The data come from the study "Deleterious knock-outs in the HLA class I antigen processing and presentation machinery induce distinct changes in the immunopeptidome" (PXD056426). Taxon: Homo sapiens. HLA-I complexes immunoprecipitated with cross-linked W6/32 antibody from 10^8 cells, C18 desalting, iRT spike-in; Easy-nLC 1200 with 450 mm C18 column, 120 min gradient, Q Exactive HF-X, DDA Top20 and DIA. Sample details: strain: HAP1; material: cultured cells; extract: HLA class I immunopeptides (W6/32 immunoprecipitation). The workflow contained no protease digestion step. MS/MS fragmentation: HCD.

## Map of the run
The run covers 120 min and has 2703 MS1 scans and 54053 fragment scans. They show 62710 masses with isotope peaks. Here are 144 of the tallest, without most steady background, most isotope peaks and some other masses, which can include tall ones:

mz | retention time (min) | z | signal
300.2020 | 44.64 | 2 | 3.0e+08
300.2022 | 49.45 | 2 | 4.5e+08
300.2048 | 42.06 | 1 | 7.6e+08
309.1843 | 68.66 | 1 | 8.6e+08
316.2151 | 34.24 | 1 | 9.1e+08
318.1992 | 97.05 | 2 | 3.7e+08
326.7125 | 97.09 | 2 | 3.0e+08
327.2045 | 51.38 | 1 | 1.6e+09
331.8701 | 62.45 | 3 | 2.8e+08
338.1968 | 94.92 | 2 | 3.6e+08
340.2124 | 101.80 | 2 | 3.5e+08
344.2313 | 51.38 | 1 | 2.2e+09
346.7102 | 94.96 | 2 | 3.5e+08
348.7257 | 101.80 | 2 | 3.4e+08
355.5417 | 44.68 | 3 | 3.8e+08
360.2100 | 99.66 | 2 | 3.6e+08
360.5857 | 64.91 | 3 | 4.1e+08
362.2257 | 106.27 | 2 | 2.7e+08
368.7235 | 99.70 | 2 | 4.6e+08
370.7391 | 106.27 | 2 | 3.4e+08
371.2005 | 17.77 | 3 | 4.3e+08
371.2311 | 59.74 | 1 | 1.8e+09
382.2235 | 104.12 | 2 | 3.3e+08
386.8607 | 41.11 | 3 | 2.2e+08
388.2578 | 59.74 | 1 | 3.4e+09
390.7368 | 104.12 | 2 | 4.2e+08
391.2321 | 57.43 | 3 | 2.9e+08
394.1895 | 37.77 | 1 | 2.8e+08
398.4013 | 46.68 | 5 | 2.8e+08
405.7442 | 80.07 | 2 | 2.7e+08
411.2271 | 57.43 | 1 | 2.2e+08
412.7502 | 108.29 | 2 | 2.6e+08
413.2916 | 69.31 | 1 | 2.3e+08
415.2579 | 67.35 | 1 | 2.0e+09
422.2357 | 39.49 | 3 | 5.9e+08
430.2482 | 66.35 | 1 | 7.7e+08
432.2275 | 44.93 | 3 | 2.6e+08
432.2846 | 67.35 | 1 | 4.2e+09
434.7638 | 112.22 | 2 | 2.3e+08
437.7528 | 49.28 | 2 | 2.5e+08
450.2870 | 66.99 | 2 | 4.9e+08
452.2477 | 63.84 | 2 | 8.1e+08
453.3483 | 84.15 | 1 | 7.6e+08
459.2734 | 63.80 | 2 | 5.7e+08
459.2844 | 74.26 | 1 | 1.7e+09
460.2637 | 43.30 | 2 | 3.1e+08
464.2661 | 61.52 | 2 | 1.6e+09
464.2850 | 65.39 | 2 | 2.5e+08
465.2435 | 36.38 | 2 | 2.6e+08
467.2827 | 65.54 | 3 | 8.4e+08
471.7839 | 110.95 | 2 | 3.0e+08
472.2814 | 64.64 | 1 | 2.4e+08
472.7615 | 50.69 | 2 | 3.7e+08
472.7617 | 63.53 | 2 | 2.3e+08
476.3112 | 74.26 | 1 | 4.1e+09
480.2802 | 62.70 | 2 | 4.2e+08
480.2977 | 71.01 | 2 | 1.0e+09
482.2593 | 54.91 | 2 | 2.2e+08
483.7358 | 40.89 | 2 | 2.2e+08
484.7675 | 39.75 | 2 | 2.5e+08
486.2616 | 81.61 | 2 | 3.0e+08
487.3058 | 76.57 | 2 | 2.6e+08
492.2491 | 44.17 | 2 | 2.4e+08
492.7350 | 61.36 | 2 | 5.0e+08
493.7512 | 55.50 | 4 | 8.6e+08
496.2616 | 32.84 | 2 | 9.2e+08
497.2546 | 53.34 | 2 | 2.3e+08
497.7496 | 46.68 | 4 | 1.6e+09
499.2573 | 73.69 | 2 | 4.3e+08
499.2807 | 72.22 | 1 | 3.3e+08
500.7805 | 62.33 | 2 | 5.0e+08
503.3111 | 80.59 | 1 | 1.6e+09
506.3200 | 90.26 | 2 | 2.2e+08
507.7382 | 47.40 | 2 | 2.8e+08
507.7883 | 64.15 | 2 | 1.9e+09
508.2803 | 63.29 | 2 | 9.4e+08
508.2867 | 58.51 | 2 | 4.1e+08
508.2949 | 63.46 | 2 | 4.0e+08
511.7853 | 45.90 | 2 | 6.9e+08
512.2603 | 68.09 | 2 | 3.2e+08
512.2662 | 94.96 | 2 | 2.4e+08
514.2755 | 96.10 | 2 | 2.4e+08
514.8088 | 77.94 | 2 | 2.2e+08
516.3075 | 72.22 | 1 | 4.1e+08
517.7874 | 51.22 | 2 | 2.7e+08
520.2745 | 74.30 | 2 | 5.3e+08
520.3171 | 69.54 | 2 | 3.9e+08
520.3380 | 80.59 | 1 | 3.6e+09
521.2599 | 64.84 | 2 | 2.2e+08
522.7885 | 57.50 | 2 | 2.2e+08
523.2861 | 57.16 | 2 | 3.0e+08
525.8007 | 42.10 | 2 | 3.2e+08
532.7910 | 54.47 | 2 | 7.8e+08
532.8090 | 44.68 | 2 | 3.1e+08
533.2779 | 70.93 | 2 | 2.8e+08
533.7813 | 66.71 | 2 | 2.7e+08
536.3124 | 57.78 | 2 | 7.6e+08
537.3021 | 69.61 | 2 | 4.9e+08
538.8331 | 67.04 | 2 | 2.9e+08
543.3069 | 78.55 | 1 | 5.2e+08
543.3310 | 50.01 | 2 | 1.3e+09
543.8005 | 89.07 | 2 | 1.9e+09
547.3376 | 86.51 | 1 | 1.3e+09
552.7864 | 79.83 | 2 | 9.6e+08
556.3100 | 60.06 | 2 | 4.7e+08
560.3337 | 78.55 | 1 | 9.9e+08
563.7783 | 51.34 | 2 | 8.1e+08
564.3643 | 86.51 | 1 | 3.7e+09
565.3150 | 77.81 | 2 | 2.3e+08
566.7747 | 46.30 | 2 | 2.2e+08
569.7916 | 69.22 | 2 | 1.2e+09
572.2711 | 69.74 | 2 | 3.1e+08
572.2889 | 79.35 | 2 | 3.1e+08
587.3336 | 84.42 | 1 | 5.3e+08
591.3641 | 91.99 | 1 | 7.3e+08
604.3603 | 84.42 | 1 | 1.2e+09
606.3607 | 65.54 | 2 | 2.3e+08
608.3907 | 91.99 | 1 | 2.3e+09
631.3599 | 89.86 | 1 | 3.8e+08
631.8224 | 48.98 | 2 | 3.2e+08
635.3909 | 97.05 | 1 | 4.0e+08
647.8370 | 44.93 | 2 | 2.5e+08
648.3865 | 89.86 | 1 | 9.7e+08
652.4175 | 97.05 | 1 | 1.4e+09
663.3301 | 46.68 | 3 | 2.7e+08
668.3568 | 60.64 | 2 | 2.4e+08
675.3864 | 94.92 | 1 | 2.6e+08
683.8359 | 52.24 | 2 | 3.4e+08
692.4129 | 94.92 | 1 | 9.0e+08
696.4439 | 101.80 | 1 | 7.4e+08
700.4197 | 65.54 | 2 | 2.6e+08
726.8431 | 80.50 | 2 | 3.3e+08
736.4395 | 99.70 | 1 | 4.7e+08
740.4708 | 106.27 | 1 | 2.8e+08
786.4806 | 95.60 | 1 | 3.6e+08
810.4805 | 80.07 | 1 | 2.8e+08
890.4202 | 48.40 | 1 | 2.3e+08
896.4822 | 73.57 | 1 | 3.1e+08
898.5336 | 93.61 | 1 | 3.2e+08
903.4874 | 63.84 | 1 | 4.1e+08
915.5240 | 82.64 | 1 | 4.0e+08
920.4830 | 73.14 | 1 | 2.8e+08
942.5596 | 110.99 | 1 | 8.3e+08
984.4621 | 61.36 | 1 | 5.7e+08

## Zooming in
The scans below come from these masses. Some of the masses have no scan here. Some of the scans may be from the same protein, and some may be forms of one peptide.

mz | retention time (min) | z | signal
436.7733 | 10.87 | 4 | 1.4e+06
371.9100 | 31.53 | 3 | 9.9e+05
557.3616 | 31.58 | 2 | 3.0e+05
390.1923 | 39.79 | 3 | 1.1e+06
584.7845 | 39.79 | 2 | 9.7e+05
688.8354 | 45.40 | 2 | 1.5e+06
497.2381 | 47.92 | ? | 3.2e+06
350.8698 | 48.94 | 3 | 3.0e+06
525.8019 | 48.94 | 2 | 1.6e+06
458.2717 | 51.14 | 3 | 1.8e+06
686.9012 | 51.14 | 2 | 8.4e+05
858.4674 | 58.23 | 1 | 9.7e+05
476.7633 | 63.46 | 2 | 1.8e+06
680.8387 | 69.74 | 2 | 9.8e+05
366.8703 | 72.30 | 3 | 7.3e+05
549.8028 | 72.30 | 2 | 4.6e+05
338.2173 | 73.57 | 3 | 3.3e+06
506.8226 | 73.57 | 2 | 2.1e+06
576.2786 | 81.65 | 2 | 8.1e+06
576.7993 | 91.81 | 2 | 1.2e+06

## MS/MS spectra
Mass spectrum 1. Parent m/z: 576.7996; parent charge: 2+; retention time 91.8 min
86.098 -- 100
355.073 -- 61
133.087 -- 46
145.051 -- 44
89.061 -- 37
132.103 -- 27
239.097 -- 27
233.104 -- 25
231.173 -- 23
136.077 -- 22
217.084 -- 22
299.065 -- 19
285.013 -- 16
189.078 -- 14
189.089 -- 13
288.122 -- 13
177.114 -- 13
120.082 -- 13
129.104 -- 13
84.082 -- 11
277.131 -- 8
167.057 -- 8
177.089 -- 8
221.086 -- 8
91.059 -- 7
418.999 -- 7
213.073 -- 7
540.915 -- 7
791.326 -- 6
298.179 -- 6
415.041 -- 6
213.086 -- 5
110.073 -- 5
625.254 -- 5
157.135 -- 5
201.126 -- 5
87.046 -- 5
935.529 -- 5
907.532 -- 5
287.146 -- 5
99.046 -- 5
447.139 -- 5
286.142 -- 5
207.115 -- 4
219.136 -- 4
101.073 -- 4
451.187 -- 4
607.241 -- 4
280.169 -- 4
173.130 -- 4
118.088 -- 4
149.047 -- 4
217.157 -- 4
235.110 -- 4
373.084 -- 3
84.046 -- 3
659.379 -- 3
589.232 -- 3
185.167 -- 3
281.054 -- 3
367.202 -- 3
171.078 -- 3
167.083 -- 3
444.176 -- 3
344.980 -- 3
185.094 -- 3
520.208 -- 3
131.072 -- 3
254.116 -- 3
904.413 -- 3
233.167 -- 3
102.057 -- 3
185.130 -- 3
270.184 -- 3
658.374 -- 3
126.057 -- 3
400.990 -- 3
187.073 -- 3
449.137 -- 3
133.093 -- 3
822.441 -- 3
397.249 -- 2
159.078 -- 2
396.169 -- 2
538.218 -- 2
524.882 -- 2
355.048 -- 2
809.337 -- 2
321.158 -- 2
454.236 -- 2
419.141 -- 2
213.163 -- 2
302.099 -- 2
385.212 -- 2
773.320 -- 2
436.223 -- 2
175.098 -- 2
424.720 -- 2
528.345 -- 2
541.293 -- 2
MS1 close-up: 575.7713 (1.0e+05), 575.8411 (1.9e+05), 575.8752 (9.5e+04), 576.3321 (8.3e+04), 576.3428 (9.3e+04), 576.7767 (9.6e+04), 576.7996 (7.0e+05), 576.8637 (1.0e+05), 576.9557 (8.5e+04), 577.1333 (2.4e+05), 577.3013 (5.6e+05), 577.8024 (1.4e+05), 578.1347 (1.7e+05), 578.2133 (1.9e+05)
Assignment: SEAYSSPSIVL
Probability: 0.99
Interpreted peaks: immonium E-H2O 84.046 | immonium L/I 86.098 | immonium E 102.057 | y(1) 132.103 | immonium Y 136.077 | a(2) 189.089 | y(2)-H2O 213.163 | b(2) 217.084 | y(2) 231.173 | internal PSI-H2O 280.169 | b(3) 288.122 | internal PSI 298.179 | internal SPSI 385.212 | internal PSIV 397.249 | b(4) 451.187 | b(5)-H2O 520.208 | y(5) 528.345 | b(5) 538.218 | b(6)-H2O 607.241 | b(6) 625.254 | b(8)-H2O 791.326 | b(8) 809.337 | b(9)-H2O 904.413

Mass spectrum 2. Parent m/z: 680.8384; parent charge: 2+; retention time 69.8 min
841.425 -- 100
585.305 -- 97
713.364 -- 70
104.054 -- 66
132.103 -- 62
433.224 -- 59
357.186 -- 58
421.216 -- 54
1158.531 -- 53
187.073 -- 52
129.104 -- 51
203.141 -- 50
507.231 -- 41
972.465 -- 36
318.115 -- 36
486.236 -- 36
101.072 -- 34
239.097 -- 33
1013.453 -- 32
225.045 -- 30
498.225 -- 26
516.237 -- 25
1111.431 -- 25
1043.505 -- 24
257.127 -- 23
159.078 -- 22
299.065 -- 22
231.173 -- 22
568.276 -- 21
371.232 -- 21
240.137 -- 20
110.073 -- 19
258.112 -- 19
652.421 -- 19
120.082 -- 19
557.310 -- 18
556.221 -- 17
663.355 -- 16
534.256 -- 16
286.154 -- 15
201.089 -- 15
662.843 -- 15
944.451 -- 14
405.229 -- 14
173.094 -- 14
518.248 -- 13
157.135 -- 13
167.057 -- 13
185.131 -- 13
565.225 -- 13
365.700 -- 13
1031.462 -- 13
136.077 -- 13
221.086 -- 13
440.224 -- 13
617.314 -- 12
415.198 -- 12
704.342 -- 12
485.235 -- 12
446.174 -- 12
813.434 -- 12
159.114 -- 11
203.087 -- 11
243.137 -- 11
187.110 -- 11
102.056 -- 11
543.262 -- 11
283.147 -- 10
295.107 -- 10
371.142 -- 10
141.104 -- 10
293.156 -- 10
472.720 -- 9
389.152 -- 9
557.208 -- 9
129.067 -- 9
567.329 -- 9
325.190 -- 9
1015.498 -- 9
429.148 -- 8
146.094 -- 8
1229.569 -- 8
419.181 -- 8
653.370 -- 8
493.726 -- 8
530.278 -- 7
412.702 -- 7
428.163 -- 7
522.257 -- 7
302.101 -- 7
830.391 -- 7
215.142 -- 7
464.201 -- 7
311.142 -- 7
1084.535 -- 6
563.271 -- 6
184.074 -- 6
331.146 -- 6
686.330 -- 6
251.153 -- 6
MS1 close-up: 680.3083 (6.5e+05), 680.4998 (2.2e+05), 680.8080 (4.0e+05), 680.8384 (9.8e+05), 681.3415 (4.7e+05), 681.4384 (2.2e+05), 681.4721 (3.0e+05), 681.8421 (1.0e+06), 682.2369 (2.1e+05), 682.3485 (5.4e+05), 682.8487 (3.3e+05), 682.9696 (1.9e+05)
Assignment: REEAVQQMADAL
Probability: 0.99
Interpreted peaks: immonium Q 101.072 | immonium E 102.056 | immonium M 104.054 | y(1) 132.103 | y(2)-H2O 185.131 | y(2) 203.141 | internal ADA 258.112 | b(2) 286.154 | internal MAD 318.115 | internal QMA 331.146 | b(6) 2+ 357.186 | internal MADA 389.152 | b(7)-NH3 2+ 412.702 | b(3) 415.198 | b(7) 2+ 421.216 | internal QMAD 446.174 | b(4) 486.236 | b(9) 2+ 522.257 | a(5) 557.310 | b(5)-NH3 568.276 | b(5) 585.305 | b(6) 713.364 | a(7) 813.434 | b(7) 841.425 | b(8) 972.465 | a(9) 1015.498 | b(9) 1043.505 | b(10) 1158.531 | b(11) 1229.569

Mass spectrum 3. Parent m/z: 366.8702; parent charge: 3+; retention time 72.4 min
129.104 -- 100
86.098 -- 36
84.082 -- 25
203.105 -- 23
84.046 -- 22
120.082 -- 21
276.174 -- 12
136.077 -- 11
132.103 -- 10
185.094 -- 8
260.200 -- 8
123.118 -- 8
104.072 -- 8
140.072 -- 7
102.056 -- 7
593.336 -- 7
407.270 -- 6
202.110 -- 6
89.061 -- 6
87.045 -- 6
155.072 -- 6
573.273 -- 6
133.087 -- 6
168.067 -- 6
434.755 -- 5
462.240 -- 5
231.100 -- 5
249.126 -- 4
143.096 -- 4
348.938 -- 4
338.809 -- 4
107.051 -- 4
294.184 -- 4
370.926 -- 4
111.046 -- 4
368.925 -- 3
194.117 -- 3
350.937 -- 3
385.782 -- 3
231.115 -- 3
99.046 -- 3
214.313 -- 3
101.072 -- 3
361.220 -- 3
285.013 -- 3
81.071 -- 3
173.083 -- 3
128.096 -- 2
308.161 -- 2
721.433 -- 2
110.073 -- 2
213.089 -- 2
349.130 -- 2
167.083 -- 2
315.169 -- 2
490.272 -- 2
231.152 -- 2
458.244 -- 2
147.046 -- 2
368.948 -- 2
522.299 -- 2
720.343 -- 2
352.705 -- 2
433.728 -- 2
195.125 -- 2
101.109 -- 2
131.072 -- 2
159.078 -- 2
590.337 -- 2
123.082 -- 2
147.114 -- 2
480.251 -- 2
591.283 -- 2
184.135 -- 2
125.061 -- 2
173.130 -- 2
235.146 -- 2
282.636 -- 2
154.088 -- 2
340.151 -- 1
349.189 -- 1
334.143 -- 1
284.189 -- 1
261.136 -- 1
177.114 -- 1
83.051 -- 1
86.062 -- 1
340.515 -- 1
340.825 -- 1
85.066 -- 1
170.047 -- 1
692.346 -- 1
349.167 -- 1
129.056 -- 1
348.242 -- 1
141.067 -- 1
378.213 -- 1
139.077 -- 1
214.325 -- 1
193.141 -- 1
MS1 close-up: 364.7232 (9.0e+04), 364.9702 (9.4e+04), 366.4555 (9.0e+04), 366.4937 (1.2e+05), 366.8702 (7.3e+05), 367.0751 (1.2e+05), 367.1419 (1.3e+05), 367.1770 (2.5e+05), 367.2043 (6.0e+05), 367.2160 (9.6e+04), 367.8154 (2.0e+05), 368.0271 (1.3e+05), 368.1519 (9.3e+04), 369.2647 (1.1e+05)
Assignment: TEFKADFKL
Probability: 0.99
Interpreted peaks: immonium E-H2O 84.046 | immonium K-NH3 84.082 | immonium L/I 86.098 | immonium K 101.109 | immonium E 102.056 | immonium F 120.082 | y(1) 132.103 | a(2) 203.105 | b(2)-H2O 213.089 | b(2) 231.100 | y(2) 260.200 | internal KAD 315.169 | internal ADF 334.143 | y(6)-NH3 2+ 352.705 | y(6) 2+ 361.220 | y(3) 407.270 | y(7) 2+ 434.755 | internal FKAD 462.240 | y(8)-H2O 2+ 490.272 | y(4) 522.299 | y(5) 593.336 | y(6) 721.433

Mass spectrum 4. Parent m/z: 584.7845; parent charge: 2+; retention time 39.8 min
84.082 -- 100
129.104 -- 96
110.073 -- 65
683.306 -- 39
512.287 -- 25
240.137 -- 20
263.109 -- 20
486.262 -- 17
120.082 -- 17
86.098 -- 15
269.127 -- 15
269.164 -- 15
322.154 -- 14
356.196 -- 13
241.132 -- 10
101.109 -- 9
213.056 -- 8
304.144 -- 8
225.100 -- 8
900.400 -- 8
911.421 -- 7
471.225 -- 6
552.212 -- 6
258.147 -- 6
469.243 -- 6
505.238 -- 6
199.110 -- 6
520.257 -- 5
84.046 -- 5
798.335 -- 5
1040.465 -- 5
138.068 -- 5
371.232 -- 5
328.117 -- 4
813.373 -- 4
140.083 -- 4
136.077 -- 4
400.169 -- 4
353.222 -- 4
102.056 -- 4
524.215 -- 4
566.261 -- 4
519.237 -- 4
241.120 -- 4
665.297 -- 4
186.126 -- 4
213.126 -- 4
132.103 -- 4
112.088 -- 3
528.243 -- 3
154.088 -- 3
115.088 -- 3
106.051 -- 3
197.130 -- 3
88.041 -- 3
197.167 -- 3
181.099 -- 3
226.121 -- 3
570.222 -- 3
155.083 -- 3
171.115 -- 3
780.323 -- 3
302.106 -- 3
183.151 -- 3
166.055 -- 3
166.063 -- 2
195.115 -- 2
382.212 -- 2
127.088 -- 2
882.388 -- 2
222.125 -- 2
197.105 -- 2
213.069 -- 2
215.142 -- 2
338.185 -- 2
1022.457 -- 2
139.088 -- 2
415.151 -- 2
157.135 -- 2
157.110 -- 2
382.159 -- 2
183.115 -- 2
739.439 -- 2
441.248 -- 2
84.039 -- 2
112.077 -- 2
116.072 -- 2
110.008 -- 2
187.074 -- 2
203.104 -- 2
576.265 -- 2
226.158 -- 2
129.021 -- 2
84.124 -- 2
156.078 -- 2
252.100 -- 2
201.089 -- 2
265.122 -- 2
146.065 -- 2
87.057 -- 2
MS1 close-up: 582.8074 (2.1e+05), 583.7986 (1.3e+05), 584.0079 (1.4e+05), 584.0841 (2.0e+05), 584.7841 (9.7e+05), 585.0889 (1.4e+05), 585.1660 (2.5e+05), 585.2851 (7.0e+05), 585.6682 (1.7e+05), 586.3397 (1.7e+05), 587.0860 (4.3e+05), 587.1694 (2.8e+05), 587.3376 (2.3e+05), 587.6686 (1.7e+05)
Assignment: KELDPDDSHL
Probability: 0.99
Interpreted peaks: immonium E-H2O 84.046 | immonium K-NH3 84.082 | immonium L/I 86.098 | immonium D 88.041 | a(1) 101.109 | immonium E 102.056 | immonium H 110.073 | y(1) 132.103 | b(2)-H2O 240.137 | b(2)-NH3 241.120 | b(2) 258.147 | y(2) 269.164 | internal DPD 328.117 | y(3)-H2O 338.185 | b(3)-H2O 353.222 | y(3) 356.196 | b(3) 371.232 | internal PDDS 415.151 | y(4) 471.225 | b(4) 486.262 | b(9) 2+ 519.237 | internal PDDSH 552.212 | p-NH3 2+ 576.265 | y(6)-H2O 665.297 | y(6) 683.306 | y(7)-H2O 780.323 | y(7) 798.335 | b(7) 813.373 | b(8)-H2O 882.388 | b(8) 900.400 | y(8) 911.421 | y(9)-H2O 1022.457 | y(9) 1040.465

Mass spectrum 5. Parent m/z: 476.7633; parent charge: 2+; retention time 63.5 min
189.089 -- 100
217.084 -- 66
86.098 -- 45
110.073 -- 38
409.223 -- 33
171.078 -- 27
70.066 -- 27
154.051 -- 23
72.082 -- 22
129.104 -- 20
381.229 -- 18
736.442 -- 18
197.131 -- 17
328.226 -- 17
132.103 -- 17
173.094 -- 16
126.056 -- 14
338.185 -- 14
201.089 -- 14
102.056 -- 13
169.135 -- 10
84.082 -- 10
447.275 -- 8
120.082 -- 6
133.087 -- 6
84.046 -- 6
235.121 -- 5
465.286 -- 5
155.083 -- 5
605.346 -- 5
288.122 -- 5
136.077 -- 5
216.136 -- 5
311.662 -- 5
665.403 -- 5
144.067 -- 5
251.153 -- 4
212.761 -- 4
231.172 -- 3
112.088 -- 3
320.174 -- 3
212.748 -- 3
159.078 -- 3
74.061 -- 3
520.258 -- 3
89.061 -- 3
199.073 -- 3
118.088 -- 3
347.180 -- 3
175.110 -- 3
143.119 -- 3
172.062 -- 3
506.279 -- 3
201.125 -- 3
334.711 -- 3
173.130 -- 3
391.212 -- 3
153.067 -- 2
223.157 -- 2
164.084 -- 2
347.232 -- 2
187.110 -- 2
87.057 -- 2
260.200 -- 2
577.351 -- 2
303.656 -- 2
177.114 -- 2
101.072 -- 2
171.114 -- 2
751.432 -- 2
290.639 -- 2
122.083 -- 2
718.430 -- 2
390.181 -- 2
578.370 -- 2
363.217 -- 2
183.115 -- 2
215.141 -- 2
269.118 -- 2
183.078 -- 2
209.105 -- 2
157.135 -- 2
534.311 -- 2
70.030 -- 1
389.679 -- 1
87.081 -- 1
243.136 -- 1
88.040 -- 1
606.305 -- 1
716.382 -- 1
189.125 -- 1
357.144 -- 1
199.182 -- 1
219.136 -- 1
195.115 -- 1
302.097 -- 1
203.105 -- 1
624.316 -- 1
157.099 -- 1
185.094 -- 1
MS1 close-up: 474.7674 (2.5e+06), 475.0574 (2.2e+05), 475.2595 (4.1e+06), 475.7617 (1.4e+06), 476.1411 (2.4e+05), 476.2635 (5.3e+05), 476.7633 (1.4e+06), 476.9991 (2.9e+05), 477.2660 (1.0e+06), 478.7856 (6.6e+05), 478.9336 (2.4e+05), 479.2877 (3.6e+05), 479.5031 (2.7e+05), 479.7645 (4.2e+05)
Assignment: SEASLHPVL
Probability: 0.98
Interpreted peaks: immonium P 70.066 | immonium V 72.082 | immonium E-H2O 84.046 | immonium L/I 86.098 | immonium E 102.056 | immonium H 110.073 | y(1) 132.103 | internal AS 159.078 | internal PV-CO 169.135 | internal EA-CO 173.094 | internal SL-CO 173.130 | internal EA-H2O 183.078 | internal SL-H2O 183.115 | a(2) 189.089 | internal PV 197.131 | b(2)-H2O 199.073 | internal EA 201.089 | internal SL 201.125 | b(2) 217.084 | internal LH-CO 223.157 | y(2) 231.172 | internal HP 235.121 | internal LH 251.153 | b(3) 288.122 | internal SLH-H2O 320.174 | y(3) 328.226 | internal SLH 338.185 | b(4)-H2O 357.144 | internal ASLH 409.223 | y(4)-H2O 447.275 | y(4) 465.286 | y(5) 578.370 | y(6) 665.403 | y(7)-H2O 718.430 | y(7) 736.442

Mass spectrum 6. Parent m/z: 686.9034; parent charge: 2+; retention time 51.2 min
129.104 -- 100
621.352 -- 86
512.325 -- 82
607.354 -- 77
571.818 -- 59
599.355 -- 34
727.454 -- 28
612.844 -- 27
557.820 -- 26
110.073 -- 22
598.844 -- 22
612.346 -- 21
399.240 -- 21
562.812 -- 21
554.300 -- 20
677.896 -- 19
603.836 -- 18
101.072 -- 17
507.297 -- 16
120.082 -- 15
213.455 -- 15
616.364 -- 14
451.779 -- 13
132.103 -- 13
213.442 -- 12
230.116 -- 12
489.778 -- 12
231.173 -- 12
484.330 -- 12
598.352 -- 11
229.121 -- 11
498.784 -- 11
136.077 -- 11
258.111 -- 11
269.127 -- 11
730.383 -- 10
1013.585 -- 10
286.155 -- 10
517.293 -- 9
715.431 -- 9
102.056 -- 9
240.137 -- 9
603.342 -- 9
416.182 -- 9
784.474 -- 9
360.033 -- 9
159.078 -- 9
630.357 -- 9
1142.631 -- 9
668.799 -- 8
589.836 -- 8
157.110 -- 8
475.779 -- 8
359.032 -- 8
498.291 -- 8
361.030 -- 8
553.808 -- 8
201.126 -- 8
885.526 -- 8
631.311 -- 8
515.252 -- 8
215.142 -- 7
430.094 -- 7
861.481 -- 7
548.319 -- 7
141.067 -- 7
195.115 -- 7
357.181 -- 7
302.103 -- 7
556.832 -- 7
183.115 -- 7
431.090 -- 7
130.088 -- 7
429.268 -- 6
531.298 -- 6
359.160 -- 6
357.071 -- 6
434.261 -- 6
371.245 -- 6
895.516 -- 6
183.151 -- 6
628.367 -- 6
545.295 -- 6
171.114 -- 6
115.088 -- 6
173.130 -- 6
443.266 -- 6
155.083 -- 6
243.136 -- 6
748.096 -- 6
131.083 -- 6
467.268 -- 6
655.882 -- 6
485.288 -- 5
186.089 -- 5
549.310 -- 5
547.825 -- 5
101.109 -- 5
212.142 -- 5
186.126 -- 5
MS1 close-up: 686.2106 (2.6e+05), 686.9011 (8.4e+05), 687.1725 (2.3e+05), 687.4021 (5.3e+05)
Assignment: REIISKGTQEVL
Probability: 0.99
Interpreted peaks: immonium Q 101.072 | immonium K 101.109 | immonium E 102.056 | y(1) 132.103 | y(2) 231.173 | b(2)-NH3 269.127 | b(2) 286.155 | internal QEV 357.181 | internal TQE 359.160 | a(3) 371.245 | b(3) 399.240 | internal GTQE 416.182 | b(8)-H2O 2+ 434.261 | b(8) 2+ 443.266 | a(4) 484.330 | b(9)-H2O 2+ 498.291 | b(9)-NH3 2+ 498.784 | b(9) 2+ 507.297 | b(4) 512.325 | b(10)-H2O 2+ 562.812 | b(10) 2+ 571.818 | b(5) 599.355 | b(11)-H2O 2+ 612.346 | b(11)-NH3 2+ 612.844 | b(11) 2+ 621.352 | p-H2O 2+ 677.896 | b(6) 727.454 | b(7) 784.474 | y(8) 861.481 | b(8) 885.526 | b(9) 1013.585 | b(10) 1142.631

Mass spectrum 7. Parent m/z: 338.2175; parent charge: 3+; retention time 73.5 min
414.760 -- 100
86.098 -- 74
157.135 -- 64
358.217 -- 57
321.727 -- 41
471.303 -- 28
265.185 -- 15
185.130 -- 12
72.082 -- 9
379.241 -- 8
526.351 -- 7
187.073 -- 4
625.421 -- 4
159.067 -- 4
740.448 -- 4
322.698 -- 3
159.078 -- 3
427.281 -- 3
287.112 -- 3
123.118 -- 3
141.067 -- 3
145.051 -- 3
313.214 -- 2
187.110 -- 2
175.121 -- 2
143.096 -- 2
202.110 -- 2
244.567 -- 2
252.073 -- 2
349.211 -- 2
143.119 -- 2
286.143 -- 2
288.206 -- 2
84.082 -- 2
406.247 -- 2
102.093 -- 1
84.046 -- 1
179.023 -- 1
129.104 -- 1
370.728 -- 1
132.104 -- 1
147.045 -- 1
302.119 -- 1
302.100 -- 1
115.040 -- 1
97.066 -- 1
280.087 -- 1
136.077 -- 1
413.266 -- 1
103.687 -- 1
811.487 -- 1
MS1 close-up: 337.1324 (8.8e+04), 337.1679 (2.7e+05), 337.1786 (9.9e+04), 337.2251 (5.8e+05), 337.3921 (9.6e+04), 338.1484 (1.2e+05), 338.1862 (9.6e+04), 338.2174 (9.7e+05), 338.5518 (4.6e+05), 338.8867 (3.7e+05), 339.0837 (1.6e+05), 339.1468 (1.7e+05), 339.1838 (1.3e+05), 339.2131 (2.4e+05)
Assignment: ALADVVRRL
Probability: 0.99
Interpreted peaks: immonium V 72.082 | immonium L/I 86.098 | y(1) 132.104 | a(2) 157.135 | internal AD-CO 159.078 | b(2) 185.130 | internal AD 187.073 | internal ADV 286.143 | y(2) 288.206 | y(5)-NH3 2+ 313.214 | y(5) 2+ 321.727 | y(6)-NH3 2+ 370.728 | y(6) 2+ 379.241 | y(7)-NH3 2+ 406.247 | y(7) 2+ 414.760 | y(3)-NH3 427.281 | y(8) 2+ 471.303 | y(4)-NH3 526.351 | y(5)-NH3 625.421 | y(6)-NH3 740.448 | y(7)-NH3 811.487

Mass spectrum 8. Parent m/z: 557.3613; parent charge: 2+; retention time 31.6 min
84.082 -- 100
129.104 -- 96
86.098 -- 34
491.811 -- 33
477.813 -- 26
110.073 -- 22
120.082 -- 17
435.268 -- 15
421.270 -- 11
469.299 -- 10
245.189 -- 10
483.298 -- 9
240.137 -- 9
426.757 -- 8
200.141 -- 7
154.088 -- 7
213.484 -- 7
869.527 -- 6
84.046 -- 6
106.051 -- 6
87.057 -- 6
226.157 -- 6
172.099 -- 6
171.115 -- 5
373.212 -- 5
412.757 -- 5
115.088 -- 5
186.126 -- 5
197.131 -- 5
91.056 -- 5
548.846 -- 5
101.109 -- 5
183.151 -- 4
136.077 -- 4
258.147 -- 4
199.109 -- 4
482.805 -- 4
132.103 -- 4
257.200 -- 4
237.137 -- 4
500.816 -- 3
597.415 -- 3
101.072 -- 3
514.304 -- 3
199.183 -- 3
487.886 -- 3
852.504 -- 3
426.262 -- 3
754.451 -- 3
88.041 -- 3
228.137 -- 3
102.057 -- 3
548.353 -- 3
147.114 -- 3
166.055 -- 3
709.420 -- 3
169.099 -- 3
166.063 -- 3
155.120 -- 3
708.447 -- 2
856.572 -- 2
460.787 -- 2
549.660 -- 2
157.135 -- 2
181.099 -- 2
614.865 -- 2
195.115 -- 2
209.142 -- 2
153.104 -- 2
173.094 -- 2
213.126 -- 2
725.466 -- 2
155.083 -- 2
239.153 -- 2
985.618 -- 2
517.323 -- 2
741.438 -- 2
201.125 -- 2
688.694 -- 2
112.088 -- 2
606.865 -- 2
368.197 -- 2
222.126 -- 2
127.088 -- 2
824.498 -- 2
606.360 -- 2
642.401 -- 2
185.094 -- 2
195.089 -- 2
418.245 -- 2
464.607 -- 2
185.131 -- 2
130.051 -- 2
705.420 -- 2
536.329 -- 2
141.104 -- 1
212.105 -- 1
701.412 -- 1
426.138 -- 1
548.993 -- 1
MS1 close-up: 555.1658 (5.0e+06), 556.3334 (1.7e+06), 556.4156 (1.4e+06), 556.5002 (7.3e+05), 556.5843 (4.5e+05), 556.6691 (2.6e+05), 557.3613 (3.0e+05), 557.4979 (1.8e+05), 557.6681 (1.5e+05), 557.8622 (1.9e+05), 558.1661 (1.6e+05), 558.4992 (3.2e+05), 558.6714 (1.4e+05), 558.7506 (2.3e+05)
Assignment: KEQKKNILL
Probability: 0.99
Interpreted peaks: immonium E-H2O 84.046 | immonium K-NH3 84.082 | immonium L/I 86.098 | immonium N 87.057 | immonium Q 101.072 | a(1) 101.109 | immonium E 102.057 | y(1) 132.103 | b(2)-H2O 240.137 | y(2) 245.189 | b(2) 258.147 | b(3)-H2O 368.197 | b(7)-H2O 2+ 426.262 | b(7)-NH3 2+ 426.757 | b(7) 2+ 435.268 | b(8)-H2O 2+ 482.805 | b(8)-NH3 2+ 483.298 | b(8) 2+ 491.811 | b(4) 514.304 | p-H2O 2+ 548.353 | p-NH3 2+ 548.846 | b(5) 642.401 | b(7)-NH3 852.504 | y(7) 856.572 | b(7) 869.527 | y(8) 985.618

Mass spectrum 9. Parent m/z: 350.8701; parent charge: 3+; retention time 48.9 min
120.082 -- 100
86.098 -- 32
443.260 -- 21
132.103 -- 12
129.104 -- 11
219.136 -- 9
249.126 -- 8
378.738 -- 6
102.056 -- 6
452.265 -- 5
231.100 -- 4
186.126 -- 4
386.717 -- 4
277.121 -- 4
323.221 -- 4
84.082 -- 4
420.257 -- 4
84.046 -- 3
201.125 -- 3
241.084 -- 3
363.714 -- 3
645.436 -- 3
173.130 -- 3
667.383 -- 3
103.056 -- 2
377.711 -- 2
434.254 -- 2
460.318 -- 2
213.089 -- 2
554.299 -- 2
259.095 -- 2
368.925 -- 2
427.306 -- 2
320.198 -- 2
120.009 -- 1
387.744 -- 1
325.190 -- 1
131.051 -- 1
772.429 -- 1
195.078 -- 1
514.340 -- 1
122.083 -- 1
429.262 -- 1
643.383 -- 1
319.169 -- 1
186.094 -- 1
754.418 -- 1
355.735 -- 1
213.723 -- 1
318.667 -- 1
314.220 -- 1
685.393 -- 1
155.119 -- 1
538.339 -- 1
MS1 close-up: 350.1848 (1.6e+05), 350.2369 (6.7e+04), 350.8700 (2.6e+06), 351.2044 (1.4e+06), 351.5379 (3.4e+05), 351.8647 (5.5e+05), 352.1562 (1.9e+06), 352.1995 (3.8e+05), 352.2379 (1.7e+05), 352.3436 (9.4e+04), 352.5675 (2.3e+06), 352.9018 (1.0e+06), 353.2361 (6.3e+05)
Assignment: FEEGKKISL
Probability: 0.99
Interpreted peaks: immonium E-H2O 84.046 | immonium K-NH3 84.082 | immonium L/I 86.098 | immonium E 102.056 | immonium F 120.082 | y(1) 132.103 | internal GK 186.126 | y(2)-H2O 201.125 | y(2) 219.136 | internal EE-CO 231.100 | internal EE-H2O 241.084 | a(2) 249.126 | internal EE 259.095 | b(2) 277.121 | internal GKK 314.220 | y(6) 2+ 323.221 | y(7)-H2O 2+ 378.738 | y(7) 2+ 387.744 | internal GKKI 427.306 | y(8)-H2O 2+ 443.260 | y(8) 2+ 452.265 | y(4) 460.318 | y(6) 645.436

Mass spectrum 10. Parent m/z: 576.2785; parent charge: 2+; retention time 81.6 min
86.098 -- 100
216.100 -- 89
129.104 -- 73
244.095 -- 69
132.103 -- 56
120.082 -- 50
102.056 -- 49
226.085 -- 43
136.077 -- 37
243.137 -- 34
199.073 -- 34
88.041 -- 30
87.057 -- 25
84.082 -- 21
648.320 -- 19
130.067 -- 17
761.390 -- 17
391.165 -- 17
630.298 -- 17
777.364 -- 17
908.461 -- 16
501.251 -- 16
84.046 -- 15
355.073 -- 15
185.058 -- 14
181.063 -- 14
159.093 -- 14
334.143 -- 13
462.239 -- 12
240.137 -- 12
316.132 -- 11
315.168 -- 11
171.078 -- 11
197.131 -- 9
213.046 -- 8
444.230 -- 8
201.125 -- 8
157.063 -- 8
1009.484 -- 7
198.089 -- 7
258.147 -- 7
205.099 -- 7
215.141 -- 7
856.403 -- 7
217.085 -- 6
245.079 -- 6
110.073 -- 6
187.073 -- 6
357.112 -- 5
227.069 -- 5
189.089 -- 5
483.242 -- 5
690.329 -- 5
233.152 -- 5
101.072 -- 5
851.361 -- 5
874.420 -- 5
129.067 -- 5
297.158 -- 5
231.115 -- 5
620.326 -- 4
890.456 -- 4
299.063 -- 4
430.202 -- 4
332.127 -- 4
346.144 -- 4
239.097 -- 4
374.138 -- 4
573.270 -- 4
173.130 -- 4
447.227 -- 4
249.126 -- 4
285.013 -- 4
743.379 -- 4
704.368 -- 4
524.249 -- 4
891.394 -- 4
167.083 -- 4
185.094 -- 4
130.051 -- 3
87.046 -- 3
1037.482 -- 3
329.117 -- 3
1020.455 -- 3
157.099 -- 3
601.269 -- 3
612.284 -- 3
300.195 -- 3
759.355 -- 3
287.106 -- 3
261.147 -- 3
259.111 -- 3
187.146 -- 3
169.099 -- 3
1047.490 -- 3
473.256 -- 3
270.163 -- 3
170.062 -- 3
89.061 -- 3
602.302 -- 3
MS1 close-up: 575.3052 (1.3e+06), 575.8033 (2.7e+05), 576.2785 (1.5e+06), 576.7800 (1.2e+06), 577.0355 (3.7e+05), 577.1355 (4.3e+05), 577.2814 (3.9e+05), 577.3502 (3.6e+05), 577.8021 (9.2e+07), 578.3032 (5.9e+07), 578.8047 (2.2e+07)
Assignment: NEFGEKWEL
Probability: 0.99
Interpreted peaks: immonium E-H2O 84.046 | immonium K-NH3 84.082 | immonium L/I 86.098 | a(1) 87.057 | immonium E 102.056 | immonium F 120.082 | y(1) 132.103 | immonium W 159.093 | internal GE 187.073 | internal FG 205.099 | a(2) 216.100 | b(2)-H2O 226.085 | b(2)-NH3 227.069 | internal EK-H2O 240.137 | y(2)-H2O 243.137 | b(2) 244.095 | internal EK 258.147 | y(2) 261.147 | internal GEK-H2O 297.158 | internal GEK 315.168 | internal WE 316.132 | internal EFG 334.143 | b(3)-NH3 374.138 | b(3) 391.165 | internal EKW 444.230 | y(3) 447.227 | internal FGEK 462.239 | internal GEKW 501.251 | internal EKWE 573.270 | y(5) 704.368 | y(6)-H2O 743.379 | y(6) 761.390 | y(7)-H2O 890.456 | y(7) 908.461 | b(8) 1020.455

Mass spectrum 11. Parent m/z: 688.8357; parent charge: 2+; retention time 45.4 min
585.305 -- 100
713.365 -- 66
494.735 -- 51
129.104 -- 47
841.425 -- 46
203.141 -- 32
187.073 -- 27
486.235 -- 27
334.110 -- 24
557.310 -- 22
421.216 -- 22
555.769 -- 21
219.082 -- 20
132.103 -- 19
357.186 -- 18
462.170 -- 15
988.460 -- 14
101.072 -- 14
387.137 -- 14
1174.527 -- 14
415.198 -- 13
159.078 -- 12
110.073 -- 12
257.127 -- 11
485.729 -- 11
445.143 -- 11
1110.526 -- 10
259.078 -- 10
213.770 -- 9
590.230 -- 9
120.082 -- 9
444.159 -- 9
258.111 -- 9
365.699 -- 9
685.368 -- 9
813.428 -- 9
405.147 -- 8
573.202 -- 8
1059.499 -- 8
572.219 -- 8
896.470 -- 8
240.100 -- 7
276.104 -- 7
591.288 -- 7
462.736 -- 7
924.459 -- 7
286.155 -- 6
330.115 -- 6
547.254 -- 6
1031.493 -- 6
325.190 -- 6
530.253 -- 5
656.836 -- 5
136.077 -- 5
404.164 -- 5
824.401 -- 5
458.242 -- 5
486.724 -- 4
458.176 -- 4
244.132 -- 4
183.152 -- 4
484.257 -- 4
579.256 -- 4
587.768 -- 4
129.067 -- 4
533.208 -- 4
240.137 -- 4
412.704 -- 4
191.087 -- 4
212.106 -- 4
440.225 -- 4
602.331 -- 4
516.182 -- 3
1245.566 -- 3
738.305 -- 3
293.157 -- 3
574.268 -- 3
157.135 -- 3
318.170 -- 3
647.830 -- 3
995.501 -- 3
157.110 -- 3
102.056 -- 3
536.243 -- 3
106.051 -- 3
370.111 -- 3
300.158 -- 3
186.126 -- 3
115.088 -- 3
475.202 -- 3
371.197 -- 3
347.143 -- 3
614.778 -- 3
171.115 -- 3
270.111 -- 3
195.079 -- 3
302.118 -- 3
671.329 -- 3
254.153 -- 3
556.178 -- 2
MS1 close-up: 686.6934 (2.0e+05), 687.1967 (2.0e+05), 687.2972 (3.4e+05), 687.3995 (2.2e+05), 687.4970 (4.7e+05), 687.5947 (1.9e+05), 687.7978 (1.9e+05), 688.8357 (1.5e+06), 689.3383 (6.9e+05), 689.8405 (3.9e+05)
Compared with scan 2, the neutral mass is about 15.99 Da heavier. Shared peaks include that scan's b(4), b(5), b(6), b(6) 2+, b(7), b(7) 2+, y(1) and y(2). Shifted by that mass, divided by the ion's charge: that scan's b(8) to 988.460, b(9) to 1059.499, b(9) 2+ to 530.253, b(10) to 1174.527, b(11) to 1245.566.
Assignment: REEAVQQM[Oxidation]ADAL
Probability: 0.99
Interpreted peaks: immonium Q 101.072 | immonium E 102.056 | y(1) 132.103 | internal AD-CO 159.078 | internal AV 171.115 | internal AD 187.073 | internal M[Oxidation]A-CO 191.087 | y(2) 203.141 | internal M[Oxidation]A 219.082 | internal QQ 257.127 | internal ADA 258.111 | internal QM[Oxidation] 276.104 | b(2) 286.155 | y(3)-H2O 300.158 | y(3) 318.170 | internal M[Oxidation]AD 334.110 | internal QM[Oxidation]A 347.143 | b(6) 2+ 357.186 | y(4)-H2O 371.197 | internal QQM[Oxidation] 404.164 | internal M[Oxidation]ADA 405.147 | b(7)-NH3 2+ 412.704 | b(3) 415.198 | b(7) 2+ 421.216 | a(4) 458.242 | internal QM[Oxidation]AD 462.170 | internal QQM[Oxidation]A 475.202 | b(8)-H2O 2+ 485.729 | b(4) 486.235 | b(8) 2+ 494.735 | b(9) 2+ 530.253 | y(5) 536.243 | a(5) 557.310 | b(10)-NH3 2+ 579.256 | b(5) 585.305 | b(10) 2+ 587.768 | b(11)-NH3 2+ 614.778 | p-CH4SO 2+ 656.836 | a(6) 685.368 | b(6) 713.365 | a(7) 813.428 | b(7)-NH3 824.401 | b(7) 841.425 | b(8)-CH4SO 924.459 | b(8) 988.460 | b(9)-CH4SO 995.501 | a(9) 1031.493 | b(9) 1059.499 | b(10)-CH4SO 1110.526 | b(10) 1174.527 | b(11) 1245.566

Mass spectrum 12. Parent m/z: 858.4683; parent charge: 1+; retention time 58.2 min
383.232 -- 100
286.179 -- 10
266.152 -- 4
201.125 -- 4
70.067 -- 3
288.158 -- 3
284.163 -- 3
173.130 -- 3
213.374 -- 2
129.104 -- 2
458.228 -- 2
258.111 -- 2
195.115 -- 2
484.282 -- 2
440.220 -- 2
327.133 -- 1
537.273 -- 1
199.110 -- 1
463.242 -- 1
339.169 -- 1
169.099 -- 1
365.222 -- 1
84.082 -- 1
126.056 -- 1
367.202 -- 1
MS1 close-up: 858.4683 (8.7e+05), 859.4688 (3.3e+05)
Assignment: SISSTPPAV
Probability: 0.75
Next best: LSSSTPGLP (prob. 0.15)
Interpreted peaks (best match): immonium P 70.067 | internal PA 169.099 | a(2) 173.130 | internal PP 195.115 | internal TP 199.110 | b(2) 201.125 | internal PPA 266.152 | y(3) 286.179 | b(3) 288.158 | y(4)-H2O 365.222 | internal TPPA 367.202 | y(4) 383.232 | b(5)-H2O 458.228 | y(5) 484.282

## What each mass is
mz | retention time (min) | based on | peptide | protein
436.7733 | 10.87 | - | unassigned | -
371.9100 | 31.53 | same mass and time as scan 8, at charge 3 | KEQKKNILL | EP400
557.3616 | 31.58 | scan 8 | KEQKKNILL | EP400
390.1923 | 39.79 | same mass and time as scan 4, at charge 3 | KELDPDDSHL | BRD9
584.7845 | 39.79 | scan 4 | KELDPDDSHL | BRD9
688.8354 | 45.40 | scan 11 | REEAVQQM[Oxidation]ADAL | WASHC1 (or a close relative)
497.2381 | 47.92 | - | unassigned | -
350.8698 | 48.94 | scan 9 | FEEGKKISL | GORASP2
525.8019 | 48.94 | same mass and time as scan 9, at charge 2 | FEEGKKISL | GORASP2
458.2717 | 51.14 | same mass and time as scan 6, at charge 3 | REIISKGTQEVL | LRRC40
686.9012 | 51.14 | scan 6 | REIISKGTQEVL | LRRC40
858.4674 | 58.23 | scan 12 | SISSTPPAV (uncertain) | GORASP2, if the peptide is right
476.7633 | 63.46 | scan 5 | SEASLHPVL | ACTL6A
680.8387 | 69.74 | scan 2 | REEAVQQMADAL | WASHC1 (or a close relative)
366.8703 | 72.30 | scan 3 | TEFKADFKL | BRD9
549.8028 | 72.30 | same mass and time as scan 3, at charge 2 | TEFKADFKL | BRD9
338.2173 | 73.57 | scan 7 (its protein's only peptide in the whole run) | ALADVVRRL | EML1 (rests on one peptide)
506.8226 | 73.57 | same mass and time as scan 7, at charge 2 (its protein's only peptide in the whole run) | ALADVVRRL | EML1 (rests on one peptide)
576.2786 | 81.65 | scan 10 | NEFGEKWEL | TARS1
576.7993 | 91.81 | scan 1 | SEAYSSPSIVL | STT3A

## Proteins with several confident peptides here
- Scans 3 and 4: 2 peptides of Bromodomain-containing protein 9 (BRD9, Q9H8M2). These scans cover residues 199-207 and 513-522 of its 597 residues.